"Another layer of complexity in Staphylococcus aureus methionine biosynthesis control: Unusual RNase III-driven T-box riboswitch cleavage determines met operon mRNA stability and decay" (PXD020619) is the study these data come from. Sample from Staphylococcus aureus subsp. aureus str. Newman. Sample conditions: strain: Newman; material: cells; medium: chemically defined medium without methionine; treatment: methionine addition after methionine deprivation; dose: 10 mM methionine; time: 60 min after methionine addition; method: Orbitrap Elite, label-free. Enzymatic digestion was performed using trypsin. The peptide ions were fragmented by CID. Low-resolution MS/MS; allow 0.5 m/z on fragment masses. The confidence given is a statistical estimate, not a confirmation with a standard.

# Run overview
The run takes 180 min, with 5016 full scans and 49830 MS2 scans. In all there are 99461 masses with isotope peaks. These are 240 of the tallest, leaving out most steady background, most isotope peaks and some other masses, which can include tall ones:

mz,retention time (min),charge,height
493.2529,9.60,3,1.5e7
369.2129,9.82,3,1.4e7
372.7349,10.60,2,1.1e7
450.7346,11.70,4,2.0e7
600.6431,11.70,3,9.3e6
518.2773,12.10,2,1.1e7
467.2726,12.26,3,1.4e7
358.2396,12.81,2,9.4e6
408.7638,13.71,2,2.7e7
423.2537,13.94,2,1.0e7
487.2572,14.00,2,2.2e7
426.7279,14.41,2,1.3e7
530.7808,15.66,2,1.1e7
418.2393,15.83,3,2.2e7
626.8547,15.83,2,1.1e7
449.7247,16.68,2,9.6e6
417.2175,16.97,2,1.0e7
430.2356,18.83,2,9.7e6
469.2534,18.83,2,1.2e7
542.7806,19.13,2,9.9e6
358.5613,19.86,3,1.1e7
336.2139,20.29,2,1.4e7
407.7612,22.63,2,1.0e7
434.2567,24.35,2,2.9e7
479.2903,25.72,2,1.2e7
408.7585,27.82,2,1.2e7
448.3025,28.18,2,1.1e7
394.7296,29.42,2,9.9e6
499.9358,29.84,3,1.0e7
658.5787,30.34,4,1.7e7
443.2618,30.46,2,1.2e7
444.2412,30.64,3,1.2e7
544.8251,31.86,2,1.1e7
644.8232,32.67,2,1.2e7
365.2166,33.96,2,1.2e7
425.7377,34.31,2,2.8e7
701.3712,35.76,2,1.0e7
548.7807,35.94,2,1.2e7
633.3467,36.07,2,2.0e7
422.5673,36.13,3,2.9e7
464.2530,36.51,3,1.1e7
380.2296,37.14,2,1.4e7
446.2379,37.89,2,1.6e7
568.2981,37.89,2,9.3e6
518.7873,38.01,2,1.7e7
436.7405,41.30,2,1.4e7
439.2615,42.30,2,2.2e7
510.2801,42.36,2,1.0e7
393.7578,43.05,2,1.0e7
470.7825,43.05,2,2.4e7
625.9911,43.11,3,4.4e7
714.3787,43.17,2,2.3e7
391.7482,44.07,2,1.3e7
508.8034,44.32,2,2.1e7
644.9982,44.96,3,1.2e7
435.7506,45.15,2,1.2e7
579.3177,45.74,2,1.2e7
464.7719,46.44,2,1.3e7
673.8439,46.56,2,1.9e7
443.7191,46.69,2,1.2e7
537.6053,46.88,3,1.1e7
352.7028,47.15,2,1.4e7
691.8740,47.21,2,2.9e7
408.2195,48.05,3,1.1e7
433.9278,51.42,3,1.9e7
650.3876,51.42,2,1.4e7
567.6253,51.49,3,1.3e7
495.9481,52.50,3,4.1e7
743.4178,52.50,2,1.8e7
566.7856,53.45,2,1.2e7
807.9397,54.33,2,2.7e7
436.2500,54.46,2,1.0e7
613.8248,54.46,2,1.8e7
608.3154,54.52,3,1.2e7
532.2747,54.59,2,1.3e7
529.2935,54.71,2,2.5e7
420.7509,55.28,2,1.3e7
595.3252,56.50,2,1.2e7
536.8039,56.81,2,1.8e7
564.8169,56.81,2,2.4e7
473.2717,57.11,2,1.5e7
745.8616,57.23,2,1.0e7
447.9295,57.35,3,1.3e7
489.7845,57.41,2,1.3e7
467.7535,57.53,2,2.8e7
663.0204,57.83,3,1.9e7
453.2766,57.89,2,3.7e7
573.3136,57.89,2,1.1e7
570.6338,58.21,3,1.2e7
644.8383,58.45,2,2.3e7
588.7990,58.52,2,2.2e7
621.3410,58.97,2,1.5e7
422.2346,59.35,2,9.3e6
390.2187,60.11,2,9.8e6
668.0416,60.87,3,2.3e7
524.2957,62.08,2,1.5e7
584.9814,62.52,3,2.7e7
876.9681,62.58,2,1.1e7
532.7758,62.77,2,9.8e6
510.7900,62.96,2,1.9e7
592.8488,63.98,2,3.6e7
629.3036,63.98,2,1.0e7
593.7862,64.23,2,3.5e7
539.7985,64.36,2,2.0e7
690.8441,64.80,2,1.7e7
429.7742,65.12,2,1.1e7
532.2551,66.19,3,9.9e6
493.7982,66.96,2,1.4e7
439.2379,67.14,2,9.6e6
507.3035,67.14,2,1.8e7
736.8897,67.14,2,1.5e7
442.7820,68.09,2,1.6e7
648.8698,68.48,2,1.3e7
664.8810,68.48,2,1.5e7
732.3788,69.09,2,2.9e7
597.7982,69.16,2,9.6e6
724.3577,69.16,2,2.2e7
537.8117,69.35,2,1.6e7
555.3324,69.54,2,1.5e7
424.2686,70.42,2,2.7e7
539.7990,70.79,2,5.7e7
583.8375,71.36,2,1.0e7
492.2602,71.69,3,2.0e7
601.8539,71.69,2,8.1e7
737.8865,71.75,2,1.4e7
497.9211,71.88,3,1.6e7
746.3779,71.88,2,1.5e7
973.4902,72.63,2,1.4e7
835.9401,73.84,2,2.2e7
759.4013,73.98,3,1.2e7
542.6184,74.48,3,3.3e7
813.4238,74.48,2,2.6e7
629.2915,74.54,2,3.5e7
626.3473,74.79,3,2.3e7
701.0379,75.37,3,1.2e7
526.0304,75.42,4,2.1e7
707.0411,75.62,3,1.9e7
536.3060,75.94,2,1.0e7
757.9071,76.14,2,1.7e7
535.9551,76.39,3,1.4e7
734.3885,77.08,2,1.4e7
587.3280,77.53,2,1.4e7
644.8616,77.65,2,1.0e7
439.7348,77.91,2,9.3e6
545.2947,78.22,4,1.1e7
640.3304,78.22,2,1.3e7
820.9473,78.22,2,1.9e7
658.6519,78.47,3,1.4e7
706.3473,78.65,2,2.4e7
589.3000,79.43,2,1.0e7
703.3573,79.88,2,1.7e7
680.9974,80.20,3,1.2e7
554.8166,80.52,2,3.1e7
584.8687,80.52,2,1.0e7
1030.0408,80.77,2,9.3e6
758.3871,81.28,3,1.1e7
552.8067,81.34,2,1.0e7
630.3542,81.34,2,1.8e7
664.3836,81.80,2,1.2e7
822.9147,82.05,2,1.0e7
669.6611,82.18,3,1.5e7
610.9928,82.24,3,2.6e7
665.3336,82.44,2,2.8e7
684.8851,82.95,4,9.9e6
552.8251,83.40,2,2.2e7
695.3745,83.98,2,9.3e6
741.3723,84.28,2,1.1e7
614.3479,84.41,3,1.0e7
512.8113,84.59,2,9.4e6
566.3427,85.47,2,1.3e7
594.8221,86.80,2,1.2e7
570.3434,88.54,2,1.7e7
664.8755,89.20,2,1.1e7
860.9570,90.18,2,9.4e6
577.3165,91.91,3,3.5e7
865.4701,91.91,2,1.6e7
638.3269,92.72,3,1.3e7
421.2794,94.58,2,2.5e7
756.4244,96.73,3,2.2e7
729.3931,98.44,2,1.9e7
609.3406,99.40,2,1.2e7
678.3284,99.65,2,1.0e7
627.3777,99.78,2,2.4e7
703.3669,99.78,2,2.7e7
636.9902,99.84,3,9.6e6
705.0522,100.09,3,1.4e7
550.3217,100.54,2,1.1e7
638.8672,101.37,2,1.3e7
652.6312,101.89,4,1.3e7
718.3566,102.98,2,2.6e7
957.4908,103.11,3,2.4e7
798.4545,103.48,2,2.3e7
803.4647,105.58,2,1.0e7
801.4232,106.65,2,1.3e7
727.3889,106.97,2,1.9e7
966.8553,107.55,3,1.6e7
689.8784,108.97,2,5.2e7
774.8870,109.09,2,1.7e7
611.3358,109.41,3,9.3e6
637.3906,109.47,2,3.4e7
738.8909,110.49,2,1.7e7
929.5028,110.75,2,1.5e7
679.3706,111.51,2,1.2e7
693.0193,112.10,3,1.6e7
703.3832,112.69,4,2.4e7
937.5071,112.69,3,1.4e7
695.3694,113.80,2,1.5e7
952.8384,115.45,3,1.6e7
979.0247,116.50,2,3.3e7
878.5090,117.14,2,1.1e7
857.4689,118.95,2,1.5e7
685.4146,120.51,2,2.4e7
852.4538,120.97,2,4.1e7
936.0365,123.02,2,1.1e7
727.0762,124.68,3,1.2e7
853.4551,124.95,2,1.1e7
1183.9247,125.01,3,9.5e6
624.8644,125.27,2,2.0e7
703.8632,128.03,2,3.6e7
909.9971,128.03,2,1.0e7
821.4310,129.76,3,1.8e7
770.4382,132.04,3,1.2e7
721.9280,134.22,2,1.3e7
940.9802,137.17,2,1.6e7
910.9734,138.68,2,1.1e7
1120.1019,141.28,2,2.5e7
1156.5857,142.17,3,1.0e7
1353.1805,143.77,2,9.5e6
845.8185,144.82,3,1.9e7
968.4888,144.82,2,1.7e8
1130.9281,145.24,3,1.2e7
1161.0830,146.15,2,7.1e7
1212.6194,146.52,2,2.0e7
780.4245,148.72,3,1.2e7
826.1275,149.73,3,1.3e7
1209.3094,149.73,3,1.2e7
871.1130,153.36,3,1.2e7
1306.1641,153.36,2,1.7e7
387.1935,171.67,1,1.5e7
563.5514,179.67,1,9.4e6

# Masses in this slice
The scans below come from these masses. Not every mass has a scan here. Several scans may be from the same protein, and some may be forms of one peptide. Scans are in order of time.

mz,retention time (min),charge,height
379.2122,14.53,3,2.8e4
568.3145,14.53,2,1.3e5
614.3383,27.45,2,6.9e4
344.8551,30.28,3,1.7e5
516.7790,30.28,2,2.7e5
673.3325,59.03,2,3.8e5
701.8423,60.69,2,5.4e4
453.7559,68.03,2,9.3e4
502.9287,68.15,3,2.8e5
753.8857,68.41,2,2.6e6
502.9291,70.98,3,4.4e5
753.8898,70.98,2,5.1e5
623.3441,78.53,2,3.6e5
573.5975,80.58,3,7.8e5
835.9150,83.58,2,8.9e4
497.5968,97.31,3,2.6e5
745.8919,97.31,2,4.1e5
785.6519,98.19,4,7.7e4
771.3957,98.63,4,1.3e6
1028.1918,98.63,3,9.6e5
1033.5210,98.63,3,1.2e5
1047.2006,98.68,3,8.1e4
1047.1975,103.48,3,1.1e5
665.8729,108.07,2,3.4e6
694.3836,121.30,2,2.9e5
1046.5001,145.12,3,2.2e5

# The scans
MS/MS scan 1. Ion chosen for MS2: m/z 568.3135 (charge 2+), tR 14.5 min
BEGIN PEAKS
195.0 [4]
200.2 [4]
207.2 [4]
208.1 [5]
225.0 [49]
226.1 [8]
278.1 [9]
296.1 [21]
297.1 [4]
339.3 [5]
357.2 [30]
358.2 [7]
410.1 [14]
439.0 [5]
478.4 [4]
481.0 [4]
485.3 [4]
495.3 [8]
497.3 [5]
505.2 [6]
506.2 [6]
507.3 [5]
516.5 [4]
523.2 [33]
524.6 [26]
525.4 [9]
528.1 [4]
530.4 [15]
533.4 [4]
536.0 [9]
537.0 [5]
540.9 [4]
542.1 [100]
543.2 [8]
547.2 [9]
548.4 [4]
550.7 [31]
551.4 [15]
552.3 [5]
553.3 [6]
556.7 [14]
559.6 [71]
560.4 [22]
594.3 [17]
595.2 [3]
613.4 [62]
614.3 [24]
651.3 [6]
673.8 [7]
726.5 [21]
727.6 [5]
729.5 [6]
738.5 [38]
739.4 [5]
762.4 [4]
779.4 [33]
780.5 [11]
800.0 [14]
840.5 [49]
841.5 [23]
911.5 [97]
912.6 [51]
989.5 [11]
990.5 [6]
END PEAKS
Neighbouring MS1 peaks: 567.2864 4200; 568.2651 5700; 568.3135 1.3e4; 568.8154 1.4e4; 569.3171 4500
Call: SHANIAGQPLK, probability 99%
Peaks accounted for: y3 at 357.2 | y4 at 485.3 | y6 at 613.4 | y7 at 726.5 | y8 at 840.5 | y9 at 911.5 | b2 at 225.0 | b3 at 296.1 | b4 at 410.1 | b5 at 523.2 | b6 at 594.3 | b7 at 651.3 | b8 at 779.4 | b10 at 989.5 | y3-H2O at 339.3 | b2-H2O at 207.2 | b2-NH3 at 208.1 | b3-H2O at 278.1 | b5-H2O at 505.2 | b8-NH3 at 762.4 | prec-H2O^2+ at 559.6 | y3 M+1 at 358.2 | b6 M+1 at 595.2 | y6 M+1 at 614.3 | y7 M+1 at 727.6 | b8 M+1 at 780.5 | y8 M+1 at 841.5 | y9 M+1 at 912.6 | b10 M+1 at 990.5

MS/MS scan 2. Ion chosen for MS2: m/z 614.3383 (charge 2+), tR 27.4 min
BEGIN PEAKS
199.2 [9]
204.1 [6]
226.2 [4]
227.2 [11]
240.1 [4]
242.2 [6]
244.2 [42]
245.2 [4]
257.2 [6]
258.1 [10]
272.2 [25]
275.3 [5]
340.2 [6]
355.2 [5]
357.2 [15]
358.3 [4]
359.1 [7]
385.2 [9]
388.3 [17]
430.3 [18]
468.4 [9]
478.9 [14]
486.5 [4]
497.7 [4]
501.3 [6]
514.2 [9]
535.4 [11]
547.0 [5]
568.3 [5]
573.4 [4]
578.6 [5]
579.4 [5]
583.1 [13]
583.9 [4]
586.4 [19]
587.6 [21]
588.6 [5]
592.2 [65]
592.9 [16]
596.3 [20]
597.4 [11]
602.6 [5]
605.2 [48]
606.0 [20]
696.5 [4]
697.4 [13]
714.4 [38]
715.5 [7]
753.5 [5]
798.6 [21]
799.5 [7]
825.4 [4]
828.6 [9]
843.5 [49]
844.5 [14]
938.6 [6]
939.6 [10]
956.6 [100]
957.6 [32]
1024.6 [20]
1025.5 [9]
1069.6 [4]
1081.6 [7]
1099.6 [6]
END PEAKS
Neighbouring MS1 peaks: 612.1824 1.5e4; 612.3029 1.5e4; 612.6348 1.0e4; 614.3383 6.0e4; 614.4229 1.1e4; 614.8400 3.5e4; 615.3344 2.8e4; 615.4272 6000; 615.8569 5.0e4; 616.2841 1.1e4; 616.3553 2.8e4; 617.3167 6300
Call: [+57.0215]-TLLEQRPEGK, probability 75%
Peaks accounted for: y2 at 204.1 | y4 at 430.3 | y5 at 586.4 | y6 at 714.4 | y7 at 843.5 | y8 at 956.6 | y8^2+ at 478.9 | y9 at 1069.6 | y9^2+ at 535.4 | b2 at 272.2 | b3 at 385.2 | b4 at 514.2 | b6 at 798.6 | b8 at 1024.6 | b9 at 1081.6 | y5-H2O at 568.3 | y6-H2O at 696.5 | y6-NH3 at 697.4 | y7-H2O at 825.4 | y8-H2O at 938.6 | y8-NH3 at 939.6 | a2 at 244.2 | a3 at 357.2 | prec-H2O^2+ at 605.2 | y6 M+1 at 715.5 | b6 M+1 at 799.5 | y7 M+1 at 844.5 | y8 M+1 at 957.6 | b8 M+1 at 1025.5

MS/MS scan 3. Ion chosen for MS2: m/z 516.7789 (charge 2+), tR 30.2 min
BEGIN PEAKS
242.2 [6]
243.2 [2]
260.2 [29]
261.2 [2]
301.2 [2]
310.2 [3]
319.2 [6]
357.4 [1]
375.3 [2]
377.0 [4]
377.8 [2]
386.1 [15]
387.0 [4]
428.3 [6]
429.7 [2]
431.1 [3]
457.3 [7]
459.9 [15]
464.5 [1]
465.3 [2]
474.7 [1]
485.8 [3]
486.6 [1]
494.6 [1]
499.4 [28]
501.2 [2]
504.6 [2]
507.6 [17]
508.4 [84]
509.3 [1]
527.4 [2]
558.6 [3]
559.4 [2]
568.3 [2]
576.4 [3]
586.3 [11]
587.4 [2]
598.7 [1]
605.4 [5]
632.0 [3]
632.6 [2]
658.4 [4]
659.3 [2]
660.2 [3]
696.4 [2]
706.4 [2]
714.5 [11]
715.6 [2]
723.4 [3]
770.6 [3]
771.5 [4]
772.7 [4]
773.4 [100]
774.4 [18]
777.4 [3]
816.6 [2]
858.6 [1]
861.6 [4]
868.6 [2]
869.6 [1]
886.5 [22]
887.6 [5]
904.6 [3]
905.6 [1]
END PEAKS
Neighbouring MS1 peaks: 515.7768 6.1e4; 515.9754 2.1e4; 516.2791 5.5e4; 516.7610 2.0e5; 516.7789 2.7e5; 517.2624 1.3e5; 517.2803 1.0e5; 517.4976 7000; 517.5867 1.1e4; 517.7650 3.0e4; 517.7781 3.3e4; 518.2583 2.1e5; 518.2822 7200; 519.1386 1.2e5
Call: VRGDVMDLK, probability 99%
Peaks accounted for: y2 at 260.2 | y3 at 375.3 | y5 at 605.4 | y7 at 777.4 | b4 at 428.3 | b6 at 658.4 | b7 at 773.4 | b8 at 886.5 | y2-H2O at 242.2 | a5 at 499.4 | prec-H2O^2+ at 507.6 | b6 M+1 at 659.3 | b7 M+1 at 774.4 | b8 M+1 at 887.6

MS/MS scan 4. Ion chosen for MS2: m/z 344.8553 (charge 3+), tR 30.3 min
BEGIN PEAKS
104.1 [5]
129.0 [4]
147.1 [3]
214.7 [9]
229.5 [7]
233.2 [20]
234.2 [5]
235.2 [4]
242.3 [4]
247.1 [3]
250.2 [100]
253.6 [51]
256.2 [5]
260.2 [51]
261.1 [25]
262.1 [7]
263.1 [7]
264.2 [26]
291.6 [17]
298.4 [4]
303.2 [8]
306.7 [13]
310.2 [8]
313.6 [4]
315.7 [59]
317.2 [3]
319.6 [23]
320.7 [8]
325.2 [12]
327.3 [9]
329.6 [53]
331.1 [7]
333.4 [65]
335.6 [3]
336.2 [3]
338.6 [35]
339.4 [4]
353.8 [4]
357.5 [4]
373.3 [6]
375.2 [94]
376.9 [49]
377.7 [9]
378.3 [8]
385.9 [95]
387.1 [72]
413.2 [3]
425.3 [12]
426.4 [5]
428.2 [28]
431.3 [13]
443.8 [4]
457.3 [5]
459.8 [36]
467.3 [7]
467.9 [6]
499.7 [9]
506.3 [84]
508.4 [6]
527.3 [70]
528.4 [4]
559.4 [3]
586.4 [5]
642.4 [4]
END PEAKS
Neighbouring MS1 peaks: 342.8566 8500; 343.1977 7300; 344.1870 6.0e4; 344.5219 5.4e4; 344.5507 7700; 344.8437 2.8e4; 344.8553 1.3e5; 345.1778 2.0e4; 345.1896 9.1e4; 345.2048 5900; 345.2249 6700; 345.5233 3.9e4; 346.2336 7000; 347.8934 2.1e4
The same neutral mass as scan 3, in a different charge state and at about the same time. The peaks in common include that scan's b4, y2 and y3.
Call: VRGDVMDLK, probability 99%
Peaks accounted for: y1 at 147.1 | y2 at 260.2 | y3 at 375.2 | y4 at 506.3 | y4^2+ at 253.6 | y5^2+ at 303.2 | y8^2+ at 467.3 | b2 at 256.2 | b4 at 428.2 | b4^2+ at 214.7 | b5 at 527.3 | b5^2+ at 264.2 | b6^2+ at 329.6 | b7^2+ at 387.1 | b8^2+ at 443.8 | y2-H2O at 242.3 | immonium M at 104.1 | b5 M+1 at 528.4

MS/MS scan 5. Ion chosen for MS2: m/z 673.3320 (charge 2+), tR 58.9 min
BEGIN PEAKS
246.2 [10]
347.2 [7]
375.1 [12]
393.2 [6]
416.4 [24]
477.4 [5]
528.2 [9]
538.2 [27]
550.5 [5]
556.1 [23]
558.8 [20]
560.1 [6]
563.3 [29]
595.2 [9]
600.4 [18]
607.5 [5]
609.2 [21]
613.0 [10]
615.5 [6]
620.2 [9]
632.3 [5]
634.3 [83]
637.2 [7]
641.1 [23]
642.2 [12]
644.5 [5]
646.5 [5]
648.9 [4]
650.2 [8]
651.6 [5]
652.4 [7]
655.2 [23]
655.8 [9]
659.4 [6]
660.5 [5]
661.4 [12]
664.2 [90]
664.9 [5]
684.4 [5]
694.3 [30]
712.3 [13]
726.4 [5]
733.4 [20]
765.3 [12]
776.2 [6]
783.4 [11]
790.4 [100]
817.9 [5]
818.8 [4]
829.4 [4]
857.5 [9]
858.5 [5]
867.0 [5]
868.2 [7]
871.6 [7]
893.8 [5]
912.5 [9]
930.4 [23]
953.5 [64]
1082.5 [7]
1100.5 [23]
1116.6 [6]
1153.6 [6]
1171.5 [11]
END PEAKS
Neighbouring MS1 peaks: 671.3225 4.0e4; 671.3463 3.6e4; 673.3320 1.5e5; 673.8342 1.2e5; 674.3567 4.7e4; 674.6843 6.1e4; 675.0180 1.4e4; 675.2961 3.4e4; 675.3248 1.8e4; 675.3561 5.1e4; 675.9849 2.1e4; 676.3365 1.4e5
Call: GATYYGVAM[+15.9949]GLAR, probability 99%
Peaks accounted for: y2 at 246.2 | y4 at 416.4 | y5 at 563.3 | y6 at 634.3 | y7 at 733.4 | y8 at 790.4 | y9 at 953.5 | y9^2+ at 477.4 | y10 at 1116.6 | y10^2+ at 558.8 | b4 at 393.2 | b5 at 556.1 | b7 at 712.3 | b8 at 783.4 | b9 at 930.4 | b11 at 1100.5 | b12 at 1171.5 | y11-H2O^2+ at 600.4 | b4-H2O at 375.1 | b5-H2O at 538.2 | b6-H2O at 595.2 | b7-H2O at 694.3 | b8-H2O at 765.3 | b9-H2O at 912.5 | b11-H2O at 1082.5 | b12-H2O at 1153.6 | a5 at 528.2 | a7 at 684.4 | prec-H2O^2+ at 664.2

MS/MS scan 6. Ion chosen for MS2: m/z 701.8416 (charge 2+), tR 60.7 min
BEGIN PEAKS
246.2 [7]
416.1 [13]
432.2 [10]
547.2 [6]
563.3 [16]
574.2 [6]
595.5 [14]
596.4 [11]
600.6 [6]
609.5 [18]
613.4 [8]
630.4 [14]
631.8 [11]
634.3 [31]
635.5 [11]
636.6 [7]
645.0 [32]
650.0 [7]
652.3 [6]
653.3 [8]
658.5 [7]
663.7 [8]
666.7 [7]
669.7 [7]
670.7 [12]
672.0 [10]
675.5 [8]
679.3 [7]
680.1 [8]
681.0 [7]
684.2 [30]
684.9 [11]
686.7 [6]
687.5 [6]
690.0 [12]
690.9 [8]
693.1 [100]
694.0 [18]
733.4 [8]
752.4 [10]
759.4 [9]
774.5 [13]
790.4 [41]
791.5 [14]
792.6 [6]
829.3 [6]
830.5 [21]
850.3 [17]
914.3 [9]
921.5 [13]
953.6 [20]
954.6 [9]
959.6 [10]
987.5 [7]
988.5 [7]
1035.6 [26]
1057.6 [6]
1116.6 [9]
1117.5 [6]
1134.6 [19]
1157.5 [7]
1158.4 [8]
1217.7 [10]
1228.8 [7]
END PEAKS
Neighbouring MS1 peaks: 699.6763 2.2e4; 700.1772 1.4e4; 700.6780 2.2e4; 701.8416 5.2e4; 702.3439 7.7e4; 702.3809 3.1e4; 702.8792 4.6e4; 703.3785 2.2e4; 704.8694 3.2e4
Compared with scan 5, this peptide measures about 57.02 Da heavier. Recurring here: scan 5's y2, y4, y5, y6, y7, y8, y9 and y10. Shifted by that mass: that scan's b5 to 613.4, b9 to 987.5, b11 to 1157.5, b12 to 1228.8.
Call: [+57.0215]-GATYYGVAM[+15.9949]GLAR, probability 70%
Peaks accounted for: y2 at 246.2 | y4 at 416.1 | y5 at 563.3 | y6 at 634.3 | y7 at 733.4 | y8 at 790.4 | y9 at 953.6 | y10 at 1116.6 | y11 at 1217.7 | y11^2+ at 609.5 | y12^2+ at 645.0 | b5 at 613.4 | b9 at 987.5 | b11 at 1157.5 | b12 at 1228.8 | b4-H2O at 432.2 | b6-H2O at 652.3 | prec-H2O^2+ at 693.1 | y8 M+1 at 791.5 | y9 M+1 at 954.6 | y10 M+1 at 1117.5

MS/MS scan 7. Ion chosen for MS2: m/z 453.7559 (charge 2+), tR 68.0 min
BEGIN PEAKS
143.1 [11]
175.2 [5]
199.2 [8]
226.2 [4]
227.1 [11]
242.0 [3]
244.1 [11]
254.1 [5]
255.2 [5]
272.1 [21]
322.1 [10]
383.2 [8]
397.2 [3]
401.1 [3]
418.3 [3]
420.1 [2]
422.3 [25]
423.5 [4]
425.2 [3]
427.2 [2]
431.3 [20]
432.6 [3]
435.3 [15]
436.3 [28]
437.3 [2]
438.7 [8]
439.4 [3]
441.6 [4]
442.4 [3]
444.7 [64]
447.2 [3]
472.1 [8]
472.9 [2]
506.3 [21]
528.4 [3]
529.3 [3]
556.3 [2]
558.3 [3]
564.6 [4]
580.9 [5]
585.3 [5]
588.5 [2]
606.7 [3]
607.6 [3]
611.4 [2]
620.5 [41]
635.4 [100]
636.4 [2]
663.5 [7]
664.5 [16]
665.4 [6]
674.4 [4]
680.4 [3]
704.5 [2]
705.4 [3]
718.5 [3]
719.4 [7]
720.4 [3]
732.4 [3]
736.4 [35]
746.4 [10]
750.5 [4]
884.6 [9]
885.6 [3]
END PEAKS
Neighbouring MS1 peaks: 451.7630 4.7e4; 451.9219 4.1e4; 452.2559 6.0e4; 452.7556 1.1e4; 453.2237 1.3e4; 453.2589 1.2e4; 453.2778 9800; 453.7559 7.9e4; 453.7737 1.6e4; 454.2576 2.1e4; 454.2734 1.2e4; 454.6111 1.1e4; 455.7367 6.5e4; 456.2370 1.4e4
Call: [+57.0215]-ITEAIFR, probability 70%
Peaks accounted for: y1 at 175.2 | y2 at 322.1 | y3 at 435.3 | y4 at 506.3 | y5 at 635.4 | y6 at 736.4 | b2 at 272.1 | b3 at 401.1 | b4 at 472.1 | b5 at 585.3 | b6 at 732.4 | y3-NH3 at 418.3 | y6-H2O at 718.5 | y6-NH3 at 719.4 | b2-H2O at 254.1 | b3-H2O at 383.2 | a1 at 143.1 | a2 at 244.1 | prec-H2O^2+ at 444.7 | y5 M+1 at 636.4 | y6-NH3 M+1 at 720.4

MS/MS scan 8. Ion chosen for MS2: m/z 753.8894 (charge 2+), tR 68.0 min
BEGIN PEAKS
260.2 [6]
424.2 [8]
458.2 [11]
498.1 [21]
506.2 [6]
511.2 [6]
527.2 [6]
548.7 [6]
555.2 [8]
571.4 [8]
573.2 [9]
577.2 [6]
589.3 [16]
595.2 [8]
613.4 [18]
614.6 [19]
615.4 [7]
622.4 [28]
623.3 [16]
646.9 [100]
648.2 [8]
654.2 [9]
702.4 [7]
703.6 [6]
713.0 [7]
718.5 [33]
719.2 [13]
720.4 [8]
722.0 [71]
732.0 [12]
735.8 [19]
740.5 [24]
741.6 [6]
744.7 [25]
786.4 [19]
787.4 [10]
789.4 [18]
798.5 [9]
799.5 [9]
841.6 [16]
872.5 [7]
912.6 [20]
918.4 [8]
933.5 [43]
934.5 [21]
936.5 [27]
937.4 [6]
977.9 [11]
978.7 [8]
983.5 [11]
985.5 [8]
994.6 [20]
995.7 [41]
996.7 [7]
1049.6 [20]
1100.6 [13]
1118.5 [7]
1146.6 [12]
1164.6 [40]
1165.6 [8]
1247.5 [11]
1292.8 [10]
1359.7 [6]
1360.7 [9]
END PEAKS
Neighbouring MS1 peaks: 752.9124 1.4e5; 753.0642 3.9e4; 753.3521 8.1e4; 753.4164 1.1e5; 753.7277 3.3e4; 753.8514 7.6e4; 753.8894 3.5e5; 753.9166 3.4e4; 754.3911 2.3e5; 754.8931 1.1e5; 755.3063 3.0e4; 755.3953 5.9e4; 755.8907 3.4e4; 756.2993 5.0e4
Call: TLKDIM[+15.9949]AEAEELK, probability 99%
Peaks accounted for: y2 at 260.2 | y5 at 589.3 | y6 at 718.5 | y8 at 936.5 | y9 at 1049.6 | y10 at 1164.6 | y11 at 1292.8 | y11^2+ at 646.9 | b4 at 458.2 | b10 at 1118.5 | b11 at 1247.5 | b12 at 1360.7 | y10-H2O at 1146.6 | b10-H2O at 1100.6 | y7 or b7 at 789.4 | b8 or y8-H2O at 918.4 | prec-H2O^2+ at 744.7 | y8 M+1 at 937.4 | y10 M+1 at 1165.6

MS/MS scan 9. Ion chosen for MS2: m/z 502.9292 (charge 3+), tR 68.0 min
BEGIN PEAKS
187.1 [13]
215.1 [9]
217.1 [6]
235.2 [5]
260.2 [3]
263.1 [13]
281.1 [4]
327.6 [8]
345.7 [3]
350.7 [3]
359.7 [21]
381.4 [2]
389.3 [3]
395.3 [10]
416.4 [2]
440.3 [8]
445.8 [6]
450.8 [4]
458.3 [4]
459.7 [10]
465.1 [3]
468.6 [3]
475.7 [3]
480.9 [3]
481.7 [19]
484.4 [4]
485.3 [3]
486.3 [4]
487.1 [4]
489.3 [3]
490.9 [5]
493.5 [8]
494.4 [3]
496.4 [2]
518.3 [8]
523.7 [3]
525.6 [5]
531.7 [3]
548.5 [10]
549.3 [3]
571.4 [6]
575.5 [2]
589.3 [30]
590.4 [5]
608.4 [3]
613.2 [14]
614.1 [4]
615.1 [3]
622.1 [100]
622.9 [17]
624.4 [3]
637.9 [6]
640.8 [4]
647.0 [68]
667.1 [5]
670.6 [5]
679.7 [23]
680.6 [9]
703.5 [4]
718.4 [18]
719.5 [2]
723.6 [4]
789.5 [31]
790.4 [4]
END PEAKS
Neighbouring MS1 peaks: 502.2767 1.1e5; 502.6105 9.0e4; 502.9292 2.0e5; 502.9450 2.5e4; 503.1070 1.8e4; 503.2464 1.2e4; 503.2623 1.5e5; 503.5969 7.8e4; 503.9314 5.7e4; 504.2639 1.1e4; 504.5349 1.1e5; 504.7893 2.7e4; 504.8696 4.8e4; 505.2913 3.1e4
Same neutral mass as scan 8, at another charge and at about the same time. The peaks in common include that scan's b4, y2, y5 and y11^2+.
Call: TLKDIM[+15.9949]AEAEELK, probability 99%
Peaks accounted for: y2 at 260.2 | y3 at 389.3 | y4 at 518.3 | y5 at 589.3 | y11^2+ at 647.0 | y12^2+ at 703.5 | b2 at 215.1 | b4 at 458.3 | a2 at 187.1 | y6^2+ or b6^2+ at 359.7 | y7^2+ or b7^2+ at 395.3 | b8^2+ or y8-H2O^2+ at 459.7 | y6 or b6 at 718.4 | b7 or y7 at 789.5 | y5 M+1 at 590.4

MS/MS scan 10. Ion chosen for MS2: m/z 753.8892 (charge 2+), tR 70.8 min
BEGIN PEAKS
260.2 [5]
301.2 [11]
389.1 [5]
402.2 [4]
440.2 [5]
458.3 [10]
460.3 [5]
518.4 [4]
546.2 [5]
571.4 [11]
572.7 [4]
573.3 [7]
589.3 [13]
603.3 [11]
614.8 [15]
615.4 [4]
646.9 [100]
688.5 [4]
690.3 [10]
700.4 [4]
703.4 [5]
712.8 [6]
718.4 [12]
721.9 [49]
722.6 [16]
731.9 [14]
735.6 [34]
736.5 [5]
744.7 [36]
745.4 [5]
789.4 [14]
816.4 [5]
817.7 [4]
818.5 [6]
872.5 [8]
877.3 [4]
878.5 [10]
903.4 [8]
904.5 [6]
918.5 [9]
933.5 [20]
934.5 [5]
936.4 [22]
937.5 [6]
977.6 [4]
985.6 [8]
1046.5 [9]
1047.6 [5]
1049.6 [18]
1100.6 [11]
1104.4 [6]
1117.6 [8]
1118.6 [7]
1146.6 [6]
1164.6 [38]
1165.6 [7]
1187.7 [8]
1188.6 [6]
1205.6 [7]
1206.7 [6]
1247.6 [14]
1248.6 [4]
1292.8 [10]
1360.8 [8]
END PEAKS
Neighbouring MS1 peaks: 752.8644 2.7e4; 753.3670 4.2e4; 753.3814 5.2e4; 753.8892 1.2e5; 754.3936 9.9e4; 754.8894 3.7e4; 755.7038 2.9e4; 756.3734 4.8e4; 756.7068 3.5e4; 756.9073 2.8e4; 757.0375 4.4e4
Same precursor as scan 8, but 3 min later. The peaks in common include scan 8's b12, y2, y5, y8, y9, y10, y11 and y11^2+.
Call: TLKDIM[+15.9949]AEAEELK, probability 99%
Peaks accounted for: y2 at 260.2 | y4 at 518.4 | y5 at 589.3 | y8 at 936.4 | y9 at 1049.6 | y10 at 1164.6 | y11 at 1292.8 | y11^2+ at 646.9 | y12^2+ at 703.4 | b4 at 458.3 | b5 at 571.4 | b8 at 918.5 | b11 at 1247.6 | b12 at 1360.8 | y10-H2O at 1146.6 | b4-H2O at 440.2 | b10-H2O at 1100.6 | y6 or b6 at 718.4 | y7 or b7 at 789.4 | prec-H2O^2+ at 744.7 | y8 M+1 at 937.5 | y10 M+1 at 1165.6 | b11 M+1 at 1248.6

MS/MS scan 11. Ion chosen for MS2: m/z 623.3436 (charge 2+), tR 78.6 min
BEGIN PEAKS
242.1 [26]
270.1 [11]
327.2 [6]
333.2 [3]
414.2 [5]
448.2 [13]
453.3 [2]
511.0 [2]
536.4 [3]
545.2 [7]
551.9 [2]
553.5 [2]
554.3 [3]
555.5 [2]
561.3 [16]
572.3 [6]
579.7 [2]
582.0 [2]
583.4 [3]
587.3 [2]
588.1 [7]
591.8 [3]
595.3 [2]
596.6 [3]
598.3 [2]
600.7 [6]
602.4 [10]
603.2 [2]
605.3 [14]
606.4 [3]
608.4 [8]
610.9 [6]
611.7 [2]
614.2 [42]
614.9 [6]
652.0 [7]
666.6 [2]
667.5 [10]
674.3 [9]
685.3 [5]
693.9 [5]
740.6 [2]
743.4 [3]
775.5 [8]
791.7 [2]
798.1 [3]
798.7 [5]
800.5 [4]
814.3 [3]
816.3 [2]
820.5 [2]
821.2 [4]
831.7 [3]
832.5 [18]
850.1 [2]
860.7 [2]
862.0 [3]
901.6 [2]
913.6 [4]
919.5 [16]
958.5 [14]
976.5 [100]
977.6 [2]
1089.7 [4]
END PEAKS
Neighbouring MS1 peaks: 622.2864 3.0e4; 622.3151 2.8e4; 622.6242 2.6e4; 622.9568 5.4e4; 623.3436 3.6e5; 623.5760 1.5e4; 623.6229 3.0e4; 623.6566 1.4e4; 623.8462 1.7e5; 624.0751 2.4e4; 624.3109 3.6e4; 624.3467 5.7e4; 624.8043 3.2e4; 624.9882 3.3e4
Call: [+57.0215]-VIGSGTILDSAR, probability 85%
Peaks accounted for: y3 at 333.2 | y4 at 448.2 | y5 at 561.3 | y6 at 674.3 | y7 at 775.5 | y8 at 832.5 | y9 at 919.5 | y10 at 976.5 | y11 at 1089.7 | b2 at 270.1 | b3 at 327.2 | b4 at 414.2 | b6 at 572.3 | b7 at 685.3 | b9 at 913.6 | y10-H2O at 958.5 | b5-H2O at 453.3 | b6-H2O at 554.3 | b7-H2O at 667.5 | a2 at 242.1 | prec-H2O^2+ at 614.2 | b6-H2O M+1 at 555.5 | y10 M+1 at 977.6

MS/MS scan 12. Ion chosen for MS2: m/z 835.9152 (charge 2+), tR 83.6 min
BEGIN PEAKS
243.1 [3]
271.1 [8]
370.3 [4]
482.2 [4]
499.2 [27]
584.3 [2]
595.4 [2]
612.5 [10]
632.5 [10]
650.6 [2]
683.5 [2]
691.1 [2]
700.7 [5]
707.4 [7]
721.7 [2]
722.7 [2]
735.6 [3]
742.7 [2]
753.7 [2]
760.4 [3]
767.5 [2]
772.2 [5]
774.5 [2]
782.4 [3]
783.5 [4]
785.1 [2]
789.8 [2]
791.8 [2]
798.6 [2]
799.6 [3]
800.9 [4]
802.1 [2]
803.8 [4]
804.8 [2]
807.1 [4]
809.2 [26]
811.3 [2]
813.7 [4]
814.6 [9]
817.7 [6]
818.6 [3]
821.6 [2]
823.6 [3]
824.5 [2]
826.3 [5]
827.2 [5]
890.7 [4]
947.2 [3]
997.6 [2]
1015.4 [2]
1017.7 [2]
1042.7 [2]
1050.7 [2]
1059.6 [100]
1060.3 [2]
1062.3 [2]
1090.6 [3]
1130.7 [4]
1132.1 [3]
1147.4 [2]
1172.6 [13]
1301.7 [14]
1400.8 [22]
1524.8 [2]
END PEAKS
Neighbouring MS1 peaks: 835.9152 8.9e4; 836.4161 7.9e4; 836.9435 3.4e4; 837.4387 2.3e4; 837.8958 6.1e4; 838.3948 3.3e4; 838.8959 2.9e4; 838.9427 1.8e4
Call: [+57.0215]-NVVEIPLNDEEQSK, probability 70%
Peaks accounted for: y9 at 1059.6 | y10 at 1172.6 | y11 at 1301.7 | y12 at 1400.8 | b2 at 271.1 | b3 at 370.3 | b4 at 499.2 | b5 at 612.5 | b13 at 1524.8 | b4-NH3 at 482.2 | b5-NH3 at 595.4 | a2 at 243.1 | prec-H2O^2+ at 827.2

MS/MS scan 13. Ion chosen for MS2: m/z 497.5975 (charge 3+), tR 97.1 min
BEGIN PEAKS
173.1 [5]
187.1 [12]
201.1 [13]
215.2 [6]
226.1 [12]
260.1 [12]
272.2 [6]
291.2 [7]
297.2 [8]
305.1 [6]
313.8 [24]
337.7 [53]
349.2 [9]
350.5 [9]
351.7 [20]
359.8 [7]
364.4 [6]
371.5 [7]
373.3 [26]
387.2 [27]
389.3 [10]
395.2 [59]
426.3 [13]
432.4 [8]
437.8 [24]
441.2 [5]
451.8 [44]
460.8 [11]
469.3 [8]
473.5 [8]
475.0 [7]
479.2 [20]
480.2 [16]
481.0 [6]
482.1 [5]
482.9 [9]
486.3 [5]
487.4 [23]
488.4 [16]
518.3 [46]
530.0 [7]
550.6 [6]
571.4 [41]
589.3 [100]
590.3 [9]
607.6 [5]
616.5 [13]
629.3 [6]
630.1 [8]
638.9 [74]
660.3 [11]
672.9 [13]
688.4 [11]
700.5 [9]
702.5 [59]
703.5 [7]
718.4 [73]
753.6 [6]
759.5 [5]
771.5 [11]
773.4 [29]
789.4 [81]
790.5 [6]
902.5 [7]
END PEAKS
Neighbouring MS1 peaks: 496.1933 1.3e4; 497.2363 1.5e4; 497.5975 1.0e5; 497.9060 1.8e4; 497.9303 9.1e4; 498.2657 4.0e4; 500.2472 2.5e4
Against scan 10, the neutral mass is about 15.99 Da lighter. Shared peaks include scan 10's b5, y4 and y5. Moved by the same mass, divided by the ion's charge: that scan's b8 to 902.5, y11^2+ to 638.9.
Call: TLKDIMAEAEELK, probability 99%
Peaks accounted for: y3 at 389.3 | y4 at 518.3 | y5 at 589.3 | y6 at 718.4 | y6^2+ at 359.8 | y7 at 789.4 | y7^2+ at 395.2 | y8^2+ at 460.8 | y11^2+ at 638.9 | y11^3+ at 426.3 | b2 at 215.2 | b5 at 571.4 | b6 at 702.5 | b6^2+ at 351.7 | b7 at 773.4 | b7^2+ at 387.2 | b8 at 902.5 | b8^2+ at 451.8 | b9^2+ at 487.4 | b11^2+ at 616.5 | b12^2+ at 672.9 | y7-H2O at 771.5 | b4-NH3 at 441.2 | a2 at 187.1 | y2 or y4^2+ at 260.1 | y5 M+1 at 590.3 | b6 M+1 at 703.5 | y7 M+1 at 790.5

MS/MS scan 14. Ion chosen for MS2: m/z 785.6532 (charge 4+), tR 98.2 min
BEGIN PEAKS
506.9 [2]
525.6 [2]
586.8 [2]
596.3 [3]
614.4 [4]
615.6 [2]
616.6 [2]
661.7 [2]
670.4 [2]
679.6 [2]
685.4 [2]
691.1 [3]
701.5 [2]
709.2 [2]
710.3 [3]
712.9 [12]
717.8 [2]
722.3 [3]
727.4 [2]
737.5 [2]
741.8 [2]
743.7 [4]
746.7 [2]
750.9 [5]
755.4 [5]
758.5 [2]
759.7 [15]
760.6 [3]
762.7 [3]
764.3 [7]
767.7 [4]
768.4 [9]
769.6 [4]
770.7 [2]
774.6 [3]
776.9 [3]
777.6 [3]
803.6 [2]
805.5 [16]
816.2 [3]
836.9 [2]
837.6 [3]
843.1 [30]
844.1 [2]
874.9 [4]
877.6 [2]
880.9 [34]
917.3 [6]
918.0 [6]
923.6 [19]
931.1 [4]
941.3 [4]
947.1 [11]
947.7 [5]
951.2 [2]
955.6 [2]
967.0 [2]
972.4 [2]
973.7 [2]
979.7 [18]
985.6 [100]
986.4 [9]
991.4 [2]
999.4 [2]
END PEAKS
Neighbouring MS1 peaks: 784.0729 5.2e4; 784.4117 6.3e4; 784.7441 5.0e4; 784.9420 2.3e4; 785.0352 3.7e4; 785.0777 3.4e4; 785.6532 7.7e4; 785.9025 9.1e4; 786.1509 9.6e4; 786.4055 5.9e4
Call: SVDAQIIGEH[+57.0215]GDTELPVWSHANIAGQPLK, probability 45% / SVDAQIIGEHGD[+57.0215]TELPVWSHANIAGQPLK, probability 15% / SVDAQIIGE[+57.0215]HGDTELPVWSHANIAGQPLK, probability 10%
Same sequence; the site is what is uncertain.
Peaks accounted for under the best match: y14^2+ at 759.7 | y25^3+ at 923.6 | y26^3+ at 947.1 | y27^3+ at 985.6 | b6 at 614.4 | b7 at 727.4 | b22^3+ or y22^3+ at 805.5 | y23^3+ or b23^3+ at 843.1 | y16^2+ or y24^3+ at 880.9 | y18-H2O^2+ or y27-NH3^3+ at 979.7

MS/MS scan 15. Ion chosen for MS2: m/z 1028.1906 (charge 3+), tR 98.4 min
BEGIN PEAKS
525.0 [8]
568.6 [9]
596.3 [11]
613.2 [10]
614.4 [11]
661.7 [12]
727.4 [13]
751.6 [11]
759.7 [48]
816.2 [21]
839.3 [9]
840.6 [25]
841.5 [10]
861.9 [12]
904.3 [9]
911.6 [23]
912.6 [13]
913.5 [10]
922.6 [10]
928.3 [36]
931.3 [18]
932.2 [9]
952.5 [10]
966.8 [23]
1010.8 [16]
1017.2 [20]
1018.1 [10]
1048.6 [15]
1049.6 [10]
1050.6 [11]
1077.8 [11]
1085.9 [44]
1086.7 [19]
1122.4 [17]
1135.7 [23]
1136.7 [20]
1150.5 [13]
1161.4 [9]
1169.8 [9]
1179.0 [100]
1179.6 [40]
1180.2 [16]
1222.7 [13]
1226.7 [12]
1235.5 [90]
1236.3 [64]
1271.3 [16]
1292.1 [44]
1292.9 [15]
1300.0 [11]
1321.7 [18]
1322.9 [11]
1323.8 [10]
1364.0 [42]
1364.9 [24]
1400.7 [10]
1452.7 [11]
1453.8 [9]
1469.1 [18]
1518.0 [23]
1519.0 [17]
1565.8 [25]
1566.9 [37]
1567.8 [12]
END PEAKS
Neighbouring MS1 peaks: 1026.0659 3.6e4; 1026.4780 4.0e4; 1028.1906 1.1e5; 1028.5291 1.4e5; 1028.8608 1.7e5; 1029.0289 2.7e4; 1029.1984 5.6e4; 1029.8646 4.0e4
Call: SVDAQIIGEHGDTELPVWSHANIAGQPLK, probability 99%
Peaks accounted for: y8 at 840.6 | y9 at 911.6 | y10 at 1048.6 | y10^2+ at 525.0 | y11 at 1135.7 | y11^2+ at 568.6 | y12 at 1321.7 | y12^2+ at 661.7 | y14 at 1518.0 | y14^2+ at 759.7 | y15^2+ at 816.2 | y17^2+ at 931.3 | y19^2+ at 1017.2 | y20^2+ at 1085.9 | y21^2+ at 1150.5 | y23^2+ at 1235.5 | y24^2+ at 1292.1 | y24^3+ at 861.9 | b6 at 614.4 | b7 at 727.4 | b10 at 1050.6 | b12 at 1222.7 | b14 at 1452.7 | b15 at 1565.8 | b20^2+ at 1086.7 | b21^2+ at 1122.4 | b24^2+ at 1271.3 | b25^2+ at 1300.0 | b26^2+ at 1364.0 | b28^2+ at 1469.1 | b6-H2O or y6-NH3 at 596.3 | y22^2+ or b22^2+ at 1179.0 | y8 M+1 at 841.5 | y9 M+1 at 912.6 | y10 M+1 at 1049.6 | y11 M+1 at 1136.7 | b14 M+1 at 1453.8 | y14 M+1 at 1519.0

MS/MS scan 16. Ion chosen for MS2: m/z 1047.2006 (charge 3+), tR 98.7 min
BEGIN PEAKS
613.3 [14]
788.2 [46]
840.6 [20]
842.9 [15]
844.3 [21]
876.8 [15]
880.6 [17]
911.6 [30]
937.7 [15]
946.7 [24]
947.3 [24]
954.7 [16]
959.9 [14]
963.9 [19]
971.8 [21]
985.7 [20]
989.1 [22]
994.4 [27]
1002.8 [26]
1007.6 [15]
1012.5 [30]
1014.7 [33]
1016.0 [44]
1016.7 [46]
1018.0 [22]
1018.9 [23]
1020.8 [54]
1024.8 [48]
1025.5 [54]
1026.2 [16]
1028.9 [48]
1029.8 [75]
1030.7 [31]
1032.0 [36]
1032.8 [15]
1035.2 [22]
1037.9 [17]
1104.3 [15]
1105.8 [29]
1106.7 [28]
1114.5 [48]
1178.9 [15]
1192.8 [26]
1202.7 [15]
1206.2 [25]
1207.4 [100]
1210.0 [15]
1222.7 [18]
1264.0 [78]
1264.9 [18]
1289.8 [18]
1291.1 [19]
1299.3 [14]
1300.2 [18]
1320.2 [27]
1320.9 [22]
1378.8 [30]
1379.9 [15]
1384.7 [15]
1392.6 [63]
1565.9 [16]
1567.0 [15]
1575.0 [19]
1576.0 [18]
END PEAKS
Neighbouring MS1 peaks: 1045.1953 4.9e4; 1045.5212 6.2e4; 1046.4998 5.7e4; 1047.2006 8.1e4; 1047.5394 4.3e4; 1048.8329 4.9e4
Against scan 15, this peptide measures about 57.03 Da heavier. Shared peaks include scan 15's b12, b15, y8 and y9. Shifted by that mass, divided by the ion's charge: that scan's b26^2+ to 1392.6, y10 to 1105.8, y11 to 1192.8, y12 to 1378.8, y14 to 1575.0.
Call: SVDAQIIGEHGDTELPVWSH[+57.0215]ANIAGQPLK, probability 90%
Peaks accounted for: y6 at 613.3 | y8 at 840.6 | y9 at 911.6 | y10 at 1105.8 | y11 at 1192.8 | y12 at 1378.8 | y14 at 1575.0 | y14^2+ at 788.2 | y17^2+ at 959.9 | y20^2+ at 1114.5 | y21^2+ at 1178.9 | y22^2+ at 1207.4 | y23^2+ at 1264.0 | y24^2+ at 1320.2 | y25^2+ at 1384.7 | b12 at 1222.7 | b15 at 1565.9 | b19^2+ at 1018.0 | b26^2+ at 1392.6 | y12 M+1 at 1379.9 | b15 M+1 at 1567.0 | y14 M+1 at 1576.0

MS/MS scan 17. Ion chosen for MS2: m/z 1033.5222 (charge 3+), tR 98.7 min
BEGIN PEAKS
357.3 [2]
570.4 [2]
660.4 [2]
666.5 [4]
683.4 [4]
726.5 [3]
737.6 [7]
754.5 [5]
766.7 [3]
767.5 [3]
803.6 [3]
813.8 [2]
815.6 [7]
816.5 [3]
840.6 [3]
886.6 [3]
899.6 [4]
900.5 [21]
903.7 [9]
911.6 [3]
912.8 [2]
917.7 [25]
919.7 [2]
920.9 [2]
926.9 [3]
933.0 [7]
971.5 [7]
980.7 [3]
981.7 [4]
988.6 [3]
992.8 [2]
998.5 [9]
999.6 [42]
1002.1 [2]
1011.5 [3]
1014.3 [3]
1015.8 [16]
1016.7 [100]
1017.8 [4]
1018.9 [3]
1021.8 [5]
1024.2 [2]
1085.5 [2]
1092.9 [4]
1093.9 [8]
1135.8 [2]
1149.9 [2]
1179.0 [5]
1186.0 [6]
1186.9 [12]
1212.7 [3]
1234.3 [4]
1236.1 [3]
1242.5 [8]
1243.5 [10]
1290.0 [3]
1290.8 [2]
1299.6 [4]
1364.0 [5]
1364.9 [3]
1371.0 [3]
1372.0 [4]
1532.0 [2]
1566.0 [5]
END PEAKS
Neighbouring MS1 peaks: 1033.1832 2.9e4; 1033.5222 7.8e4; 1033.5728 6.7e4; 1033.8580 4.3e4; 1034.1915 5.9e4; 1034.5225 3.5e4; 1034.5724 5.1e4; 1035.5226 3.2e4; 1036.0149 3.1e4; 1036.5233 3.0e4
Call: SVDAQIIGEHGDTELPVW[+15.9949]SHANIAGQPLK, probability 25% / SVDAQIIGEHGDTELP[+15.9949]VWSHANIAGQPLK, probability 5% / SVDAQIIGEH[+15.9949]GDTELPVWSHANIAGQPLK, probability 5%
Same sequence; the site is what is uncertain.
Peaks accounted for under the best match: y3 at 357.3 | y7 at 726.5 | y8 at 840.6 | y9 at 911.6 | y11 at 1135.8 | y25^2+ at 1364.0 | y19-H2O^2+ at 1015.8 | y25-H2O^3+ at 903.7 | y28-H2O^3+ at 998.5 | y22^2+ or b22^2+ at 1186.9 | b23^2+ or y23^2+ at 1243.5 | y9 M+1 at 912.8

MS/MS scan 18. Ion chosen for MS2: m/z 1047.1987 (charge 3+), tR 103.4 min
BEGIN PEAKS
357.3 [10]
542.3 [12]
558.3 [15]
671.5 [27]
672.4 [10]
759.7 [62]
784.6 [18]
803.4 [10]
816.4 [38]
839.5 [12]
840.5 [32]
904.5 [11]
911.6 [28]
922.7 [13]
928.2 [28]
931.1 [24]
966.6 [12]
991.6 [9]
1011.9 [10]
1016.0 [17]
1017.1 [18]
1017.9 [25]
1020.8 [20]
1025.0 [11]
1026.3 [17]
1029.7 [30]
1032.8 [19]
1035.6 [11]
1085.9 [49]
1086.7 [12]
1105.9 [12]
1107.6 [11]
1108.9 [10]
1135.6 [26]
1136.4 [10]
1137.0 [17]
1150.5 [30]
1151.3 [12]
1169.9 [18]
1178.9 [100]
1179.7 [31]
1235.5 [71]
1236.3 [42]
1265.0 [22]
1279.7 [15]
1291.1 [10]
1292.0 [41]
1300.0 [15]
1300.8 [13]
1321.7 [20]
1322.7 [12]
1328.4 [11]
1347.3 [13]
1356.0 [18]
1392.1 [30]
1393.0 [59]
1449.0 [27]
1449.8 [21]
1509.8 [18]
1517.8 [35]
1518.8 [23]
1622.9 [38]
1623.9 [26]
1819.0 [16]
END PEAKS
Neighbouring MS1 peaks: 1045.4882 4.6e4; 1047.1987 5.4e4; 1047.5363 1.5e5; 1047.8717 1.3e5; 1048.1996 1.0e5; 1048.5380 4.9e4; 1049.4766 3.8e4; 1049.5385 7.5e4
Relative to scan 15, this peptide measures about 57.02 Da heavier. Shared peaks include scan 15's y14, y14^2+, y15^2+, y17^2+, y19^2+, y20^2+, y23^2+ and y24^2+. Moved by the same mass: that scan's b6 to 671.5, b7 to 784.6, b10 to 1107.6, b12 to 1279.7, b14 to 1509.8.
Call: [+57.0215]-SVDAQIIGEHGDTELPVWSHANIAGQPLK, probability 55%
Peaks accounted for: y3 at 357.3 | y5 at 542.3 | y8 at 840.5 | y9 at 911.6 | y11 at 1135.6 | y12 at 1321.7 | y14 at 1517.8 | y14^2+ at 759.7 | y15^2+ at 816.4 | y17^2+ at 931.1 | y19^2+ at 1017.1 | y20^2+ at 1085.9 | y22^2+ at 1178.9 | y23^2+ at 1235.5 | y24^2+ at 1292.0 | y25^2+ at 1356.0 | y25^3+ at 904.5 | y26^3+ at 928.2 | y27^2+ at 1449.0 | b5 at 558.3 | b6 at 671.5 | b7 at 784.6 | b10 at 1107.6 | b12 at 1279.7 | b14 at 1509.8 | b15 at 1622.9 | b17 at 1819.0 | b24^2+ at 1300.0 | b25^2+ at 1328.4 | b26^2+ at 1392.1 | y22-H2O^2+ at 1169.9 | b21^2+ or y21^2+ at 1150.5 | b6 M+1 at 672.4 | y11 M+1 at 1136.4 | y12 M+1 at 1322.7 | y14 M+1 at 1518.8 | b15 M+1 at 1623.9

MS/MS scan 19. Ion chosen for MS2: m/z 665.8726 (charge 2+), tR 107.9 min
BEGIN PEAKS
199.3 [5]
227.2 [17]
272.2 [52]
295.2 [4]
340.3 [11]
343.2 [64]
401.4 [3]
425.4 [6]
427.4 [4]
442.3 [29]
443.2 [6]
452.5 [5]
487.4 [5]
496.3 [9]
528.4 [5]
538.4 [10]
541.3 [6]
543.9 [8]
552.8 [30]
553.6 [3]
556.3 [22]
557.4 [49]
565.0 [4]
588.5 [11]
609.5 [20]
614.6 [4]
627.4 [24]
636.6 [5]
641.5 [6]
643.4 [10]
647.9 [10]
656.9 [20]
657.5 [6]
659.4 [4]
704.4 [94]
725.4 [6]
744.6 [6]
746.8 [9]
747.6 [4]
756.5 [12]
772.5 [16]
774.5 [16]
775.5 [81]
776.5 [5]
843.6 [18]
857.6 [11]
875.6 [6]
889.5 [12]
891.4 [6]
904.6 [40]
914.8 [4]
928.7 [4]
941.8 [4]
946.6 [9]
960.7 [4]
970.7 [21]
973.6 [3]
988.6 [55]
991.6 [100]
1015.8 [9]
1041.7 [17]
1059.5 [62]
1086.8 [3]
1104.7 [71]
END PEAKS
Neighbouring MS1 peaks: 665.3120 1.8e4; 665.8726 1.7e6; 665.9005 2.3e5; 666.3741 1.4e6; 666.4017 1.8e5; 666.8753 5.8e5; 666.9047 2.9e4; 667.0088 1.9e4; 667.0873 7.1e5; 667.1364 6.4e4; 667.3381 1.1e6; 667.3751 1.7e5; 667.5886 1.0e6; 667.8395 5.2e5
Call: LLLSEAFDVAPR, probability 99%
Peaks accounted for: y2 at 272.2 | y3 at 343.2 | y4 at 442.3 | y5 at 557.4 | y6 at 704.4 | y7 at 775.5 | y8 at 904.6 | y9 at 991.6 | y9^2+ at 496.3 | y10 at 1104.7 | y10^2+ at 552.8 | b2 at 227.2 | b3 at 340.3 | b4 at 427.4 | b5 at 556.3 | b6 at 627.4 | b7 at 774.5 | b8 at 889.5 | b9 at 988.6 | b10 at 1059.5 | y4-NH3 at 425.4 | y9-H2O at 973.6 | b5-H2O at 538.4 | b7-H2O at 756.5 | b9-H2O at 970.7 | b10-H2O at 1041.7 | a2 at 199.3 | a5 at 528.4 | y11^2+ or b6-H2O at 609.5 | prec-H2O^2+ at 656.9 | y4 M+1 at 443.2 | y7 M+1 at 776.5

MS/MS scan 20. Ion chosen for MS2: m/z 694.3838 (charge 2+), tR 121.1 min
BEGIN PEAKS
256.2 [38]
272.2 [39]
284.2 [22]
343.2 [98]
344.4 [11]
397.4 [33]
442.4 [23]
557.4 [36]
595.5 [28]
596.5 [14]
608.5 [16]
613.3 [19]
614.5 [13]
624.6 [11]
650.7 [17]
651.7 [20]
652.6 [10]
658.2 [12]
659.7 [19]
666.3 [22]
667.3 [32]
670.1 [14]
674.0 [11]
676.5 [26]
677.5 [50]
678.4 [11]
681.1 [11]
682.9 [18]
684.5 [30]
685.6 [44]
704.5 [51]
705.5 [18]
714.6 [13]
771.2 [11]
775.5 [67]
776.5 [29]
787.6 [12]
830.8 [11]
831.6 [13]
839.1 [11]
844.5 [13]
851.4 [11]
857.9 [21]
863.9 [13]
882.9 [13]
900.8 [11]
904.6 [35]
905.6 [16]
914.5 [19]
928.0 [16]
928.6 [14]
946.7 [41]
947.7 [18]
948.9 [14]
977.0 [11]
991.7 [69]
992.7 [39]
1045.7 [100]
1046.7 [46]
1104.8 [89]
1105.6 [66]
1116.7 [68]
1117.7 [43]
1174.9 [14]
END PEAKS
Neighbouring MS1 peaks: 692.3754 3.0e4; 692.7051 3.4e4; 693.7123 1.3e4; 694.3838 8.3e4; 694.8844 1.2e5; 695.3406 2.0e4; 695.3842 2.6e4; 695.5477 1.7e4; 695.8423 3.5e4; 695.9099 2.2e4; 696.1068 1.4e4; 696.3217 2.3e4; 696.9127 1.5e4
Compared with scan 19, the neutral mass is about 57.02 Da heavier. The peaks in common include that scan's y3, y4, y5, y6, y7, y8, y9 and y10. Moved by the same mass: that scan's b2 to 284.2, b3 to 397.4, b5 to 613.3, b6 to 684.5, b7 to 831.6.
Call: [+57.0215]-LLLSEAFDVAPR, probability 65%
Peaks accounted for: y2 at 272.2 | y3 at 343.2 | y4 at 442.4 | y5 at 557.4 | y6 at 704.5 | y7 at 775.5 | y8 at 904.6 | y9 at 991.7 | y10 at 1104.8 | b2 at 284.2 | b3 at 397.4 | b5 at 613.3 | b6 at 684.5 | b7 at 831.6 | b8 at 946.7 | b9 at 1045.7 | b10 at 1116.7 | b5-H2O at 595.5 | b8-H2O at 928.6 | a2 at 256.2 | prec-H2O^2+ at 685.6 | b5-H2O M+1 at 596.5 | y6 M+1 at 705.5 | y7 M+1 at 776.5 | y8 M+1 at 905.6 | b8 M+1 at 947.7 | y9 M+1 at 992.7 | b9 M+1 at 1046.7 | y10 M+1 at 1105.6 | b10 M+1 at 1117.7

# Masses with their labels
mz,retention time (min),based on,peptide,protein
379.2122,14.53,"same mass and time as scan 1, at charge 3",SHANIAGQPLK,ldh1
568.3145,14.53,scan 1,SHANIAGQPLK,ldh1
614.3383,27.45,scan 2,[+57.0215]-TLLEQRPEGK (uncertain),"ldh1, if the peptide is right"
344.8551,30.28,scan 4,VRGDVMDLK,ldh1
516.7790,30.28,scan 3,VRGDVMDLK,ldh1
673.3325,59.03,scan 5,GATYYGVAM[+15.9949]GLAR,ldh1
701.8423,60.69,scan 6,[+57.0215]-GATYYGVAM[+15.9949]GLAR (uncertain),"ldh1, if the peptide is right"
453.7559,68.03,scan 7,[+57.0215]-ITEAIFR (uncertain),"ldh1, if the peptide is right"
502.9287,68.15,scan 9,TLKDIM[+15.9949]AEAEELK,ldh1
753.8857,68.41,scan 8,TLKDIM[+15.9949]AEAEELK,ldh1
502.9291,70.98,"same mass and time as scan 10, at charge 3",TLKDIM[+15.9949]AEAEELK,ldh1
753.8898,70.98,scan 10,TLKDIM[+15.9949]AEAEELK,ldh1
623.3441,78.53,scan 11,[+57.0215]-VIGSGTILDSAR,ldh1
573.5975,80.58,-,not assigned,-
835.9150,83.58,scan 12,[+57.0215]-NVVEIPLNDEEQSK (uncertain),"ldh1, if the peptide is right"
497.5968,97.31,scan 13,TLKDIMAEAEELK,ldh1
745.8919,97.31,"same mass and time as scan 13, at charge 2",TLKDIMAEAEELK,ldh1
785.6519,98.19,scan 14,SVDAQIIGEH[+57.0215]GDTELPVWSHANIAGQPLK (only a guess),"ldh1, if the peptide is right"
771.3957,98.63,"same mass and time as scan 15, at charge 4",SVDAQIIGEHGDTELPVWSHANIAGQPLK,ldh1
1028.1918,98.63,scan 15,SVDAQIIGEHGDTELPVWSHANIAGQPLK,ldh1
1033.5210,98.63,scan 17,SVDAQIIGEHGDTELPVW[+15.9949]SHANIAGQPLK (only a guess),"ldh1, if the peptide is right"
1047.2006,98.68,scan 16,SVDAQIIGEHGDTELPVWSH[+57.0215]ANIAGQPLK,ldh1
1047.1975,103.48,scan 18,[+57.0215]-SVDAQIIGEHGDTELPVWSHANIAGQPLK (uncertain),"ldh1, if the peptide is right"
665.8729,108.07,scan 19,LLLSEAFDVAPR,ldh1
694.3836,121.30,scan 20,[+57.0215]-LLLSEAFDVAPR (uncertain),"ldh1, if the peptide is right"
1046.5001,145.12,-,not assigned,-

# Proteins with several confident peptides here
- Scans 1, 3, 4, 5, 8, 9, 10, 11, 13, 15, 16 and 19: 7 peptides of L-lactate dehydrogenase 1 (ldh1, A6QDL6). These scans cover residues 44-52, 144-155, 158-198, 230-242 and 305-317 of its 317 residues. Scans 2, 6, 7, 12, 14, 17, 18 and 20 may belong here too.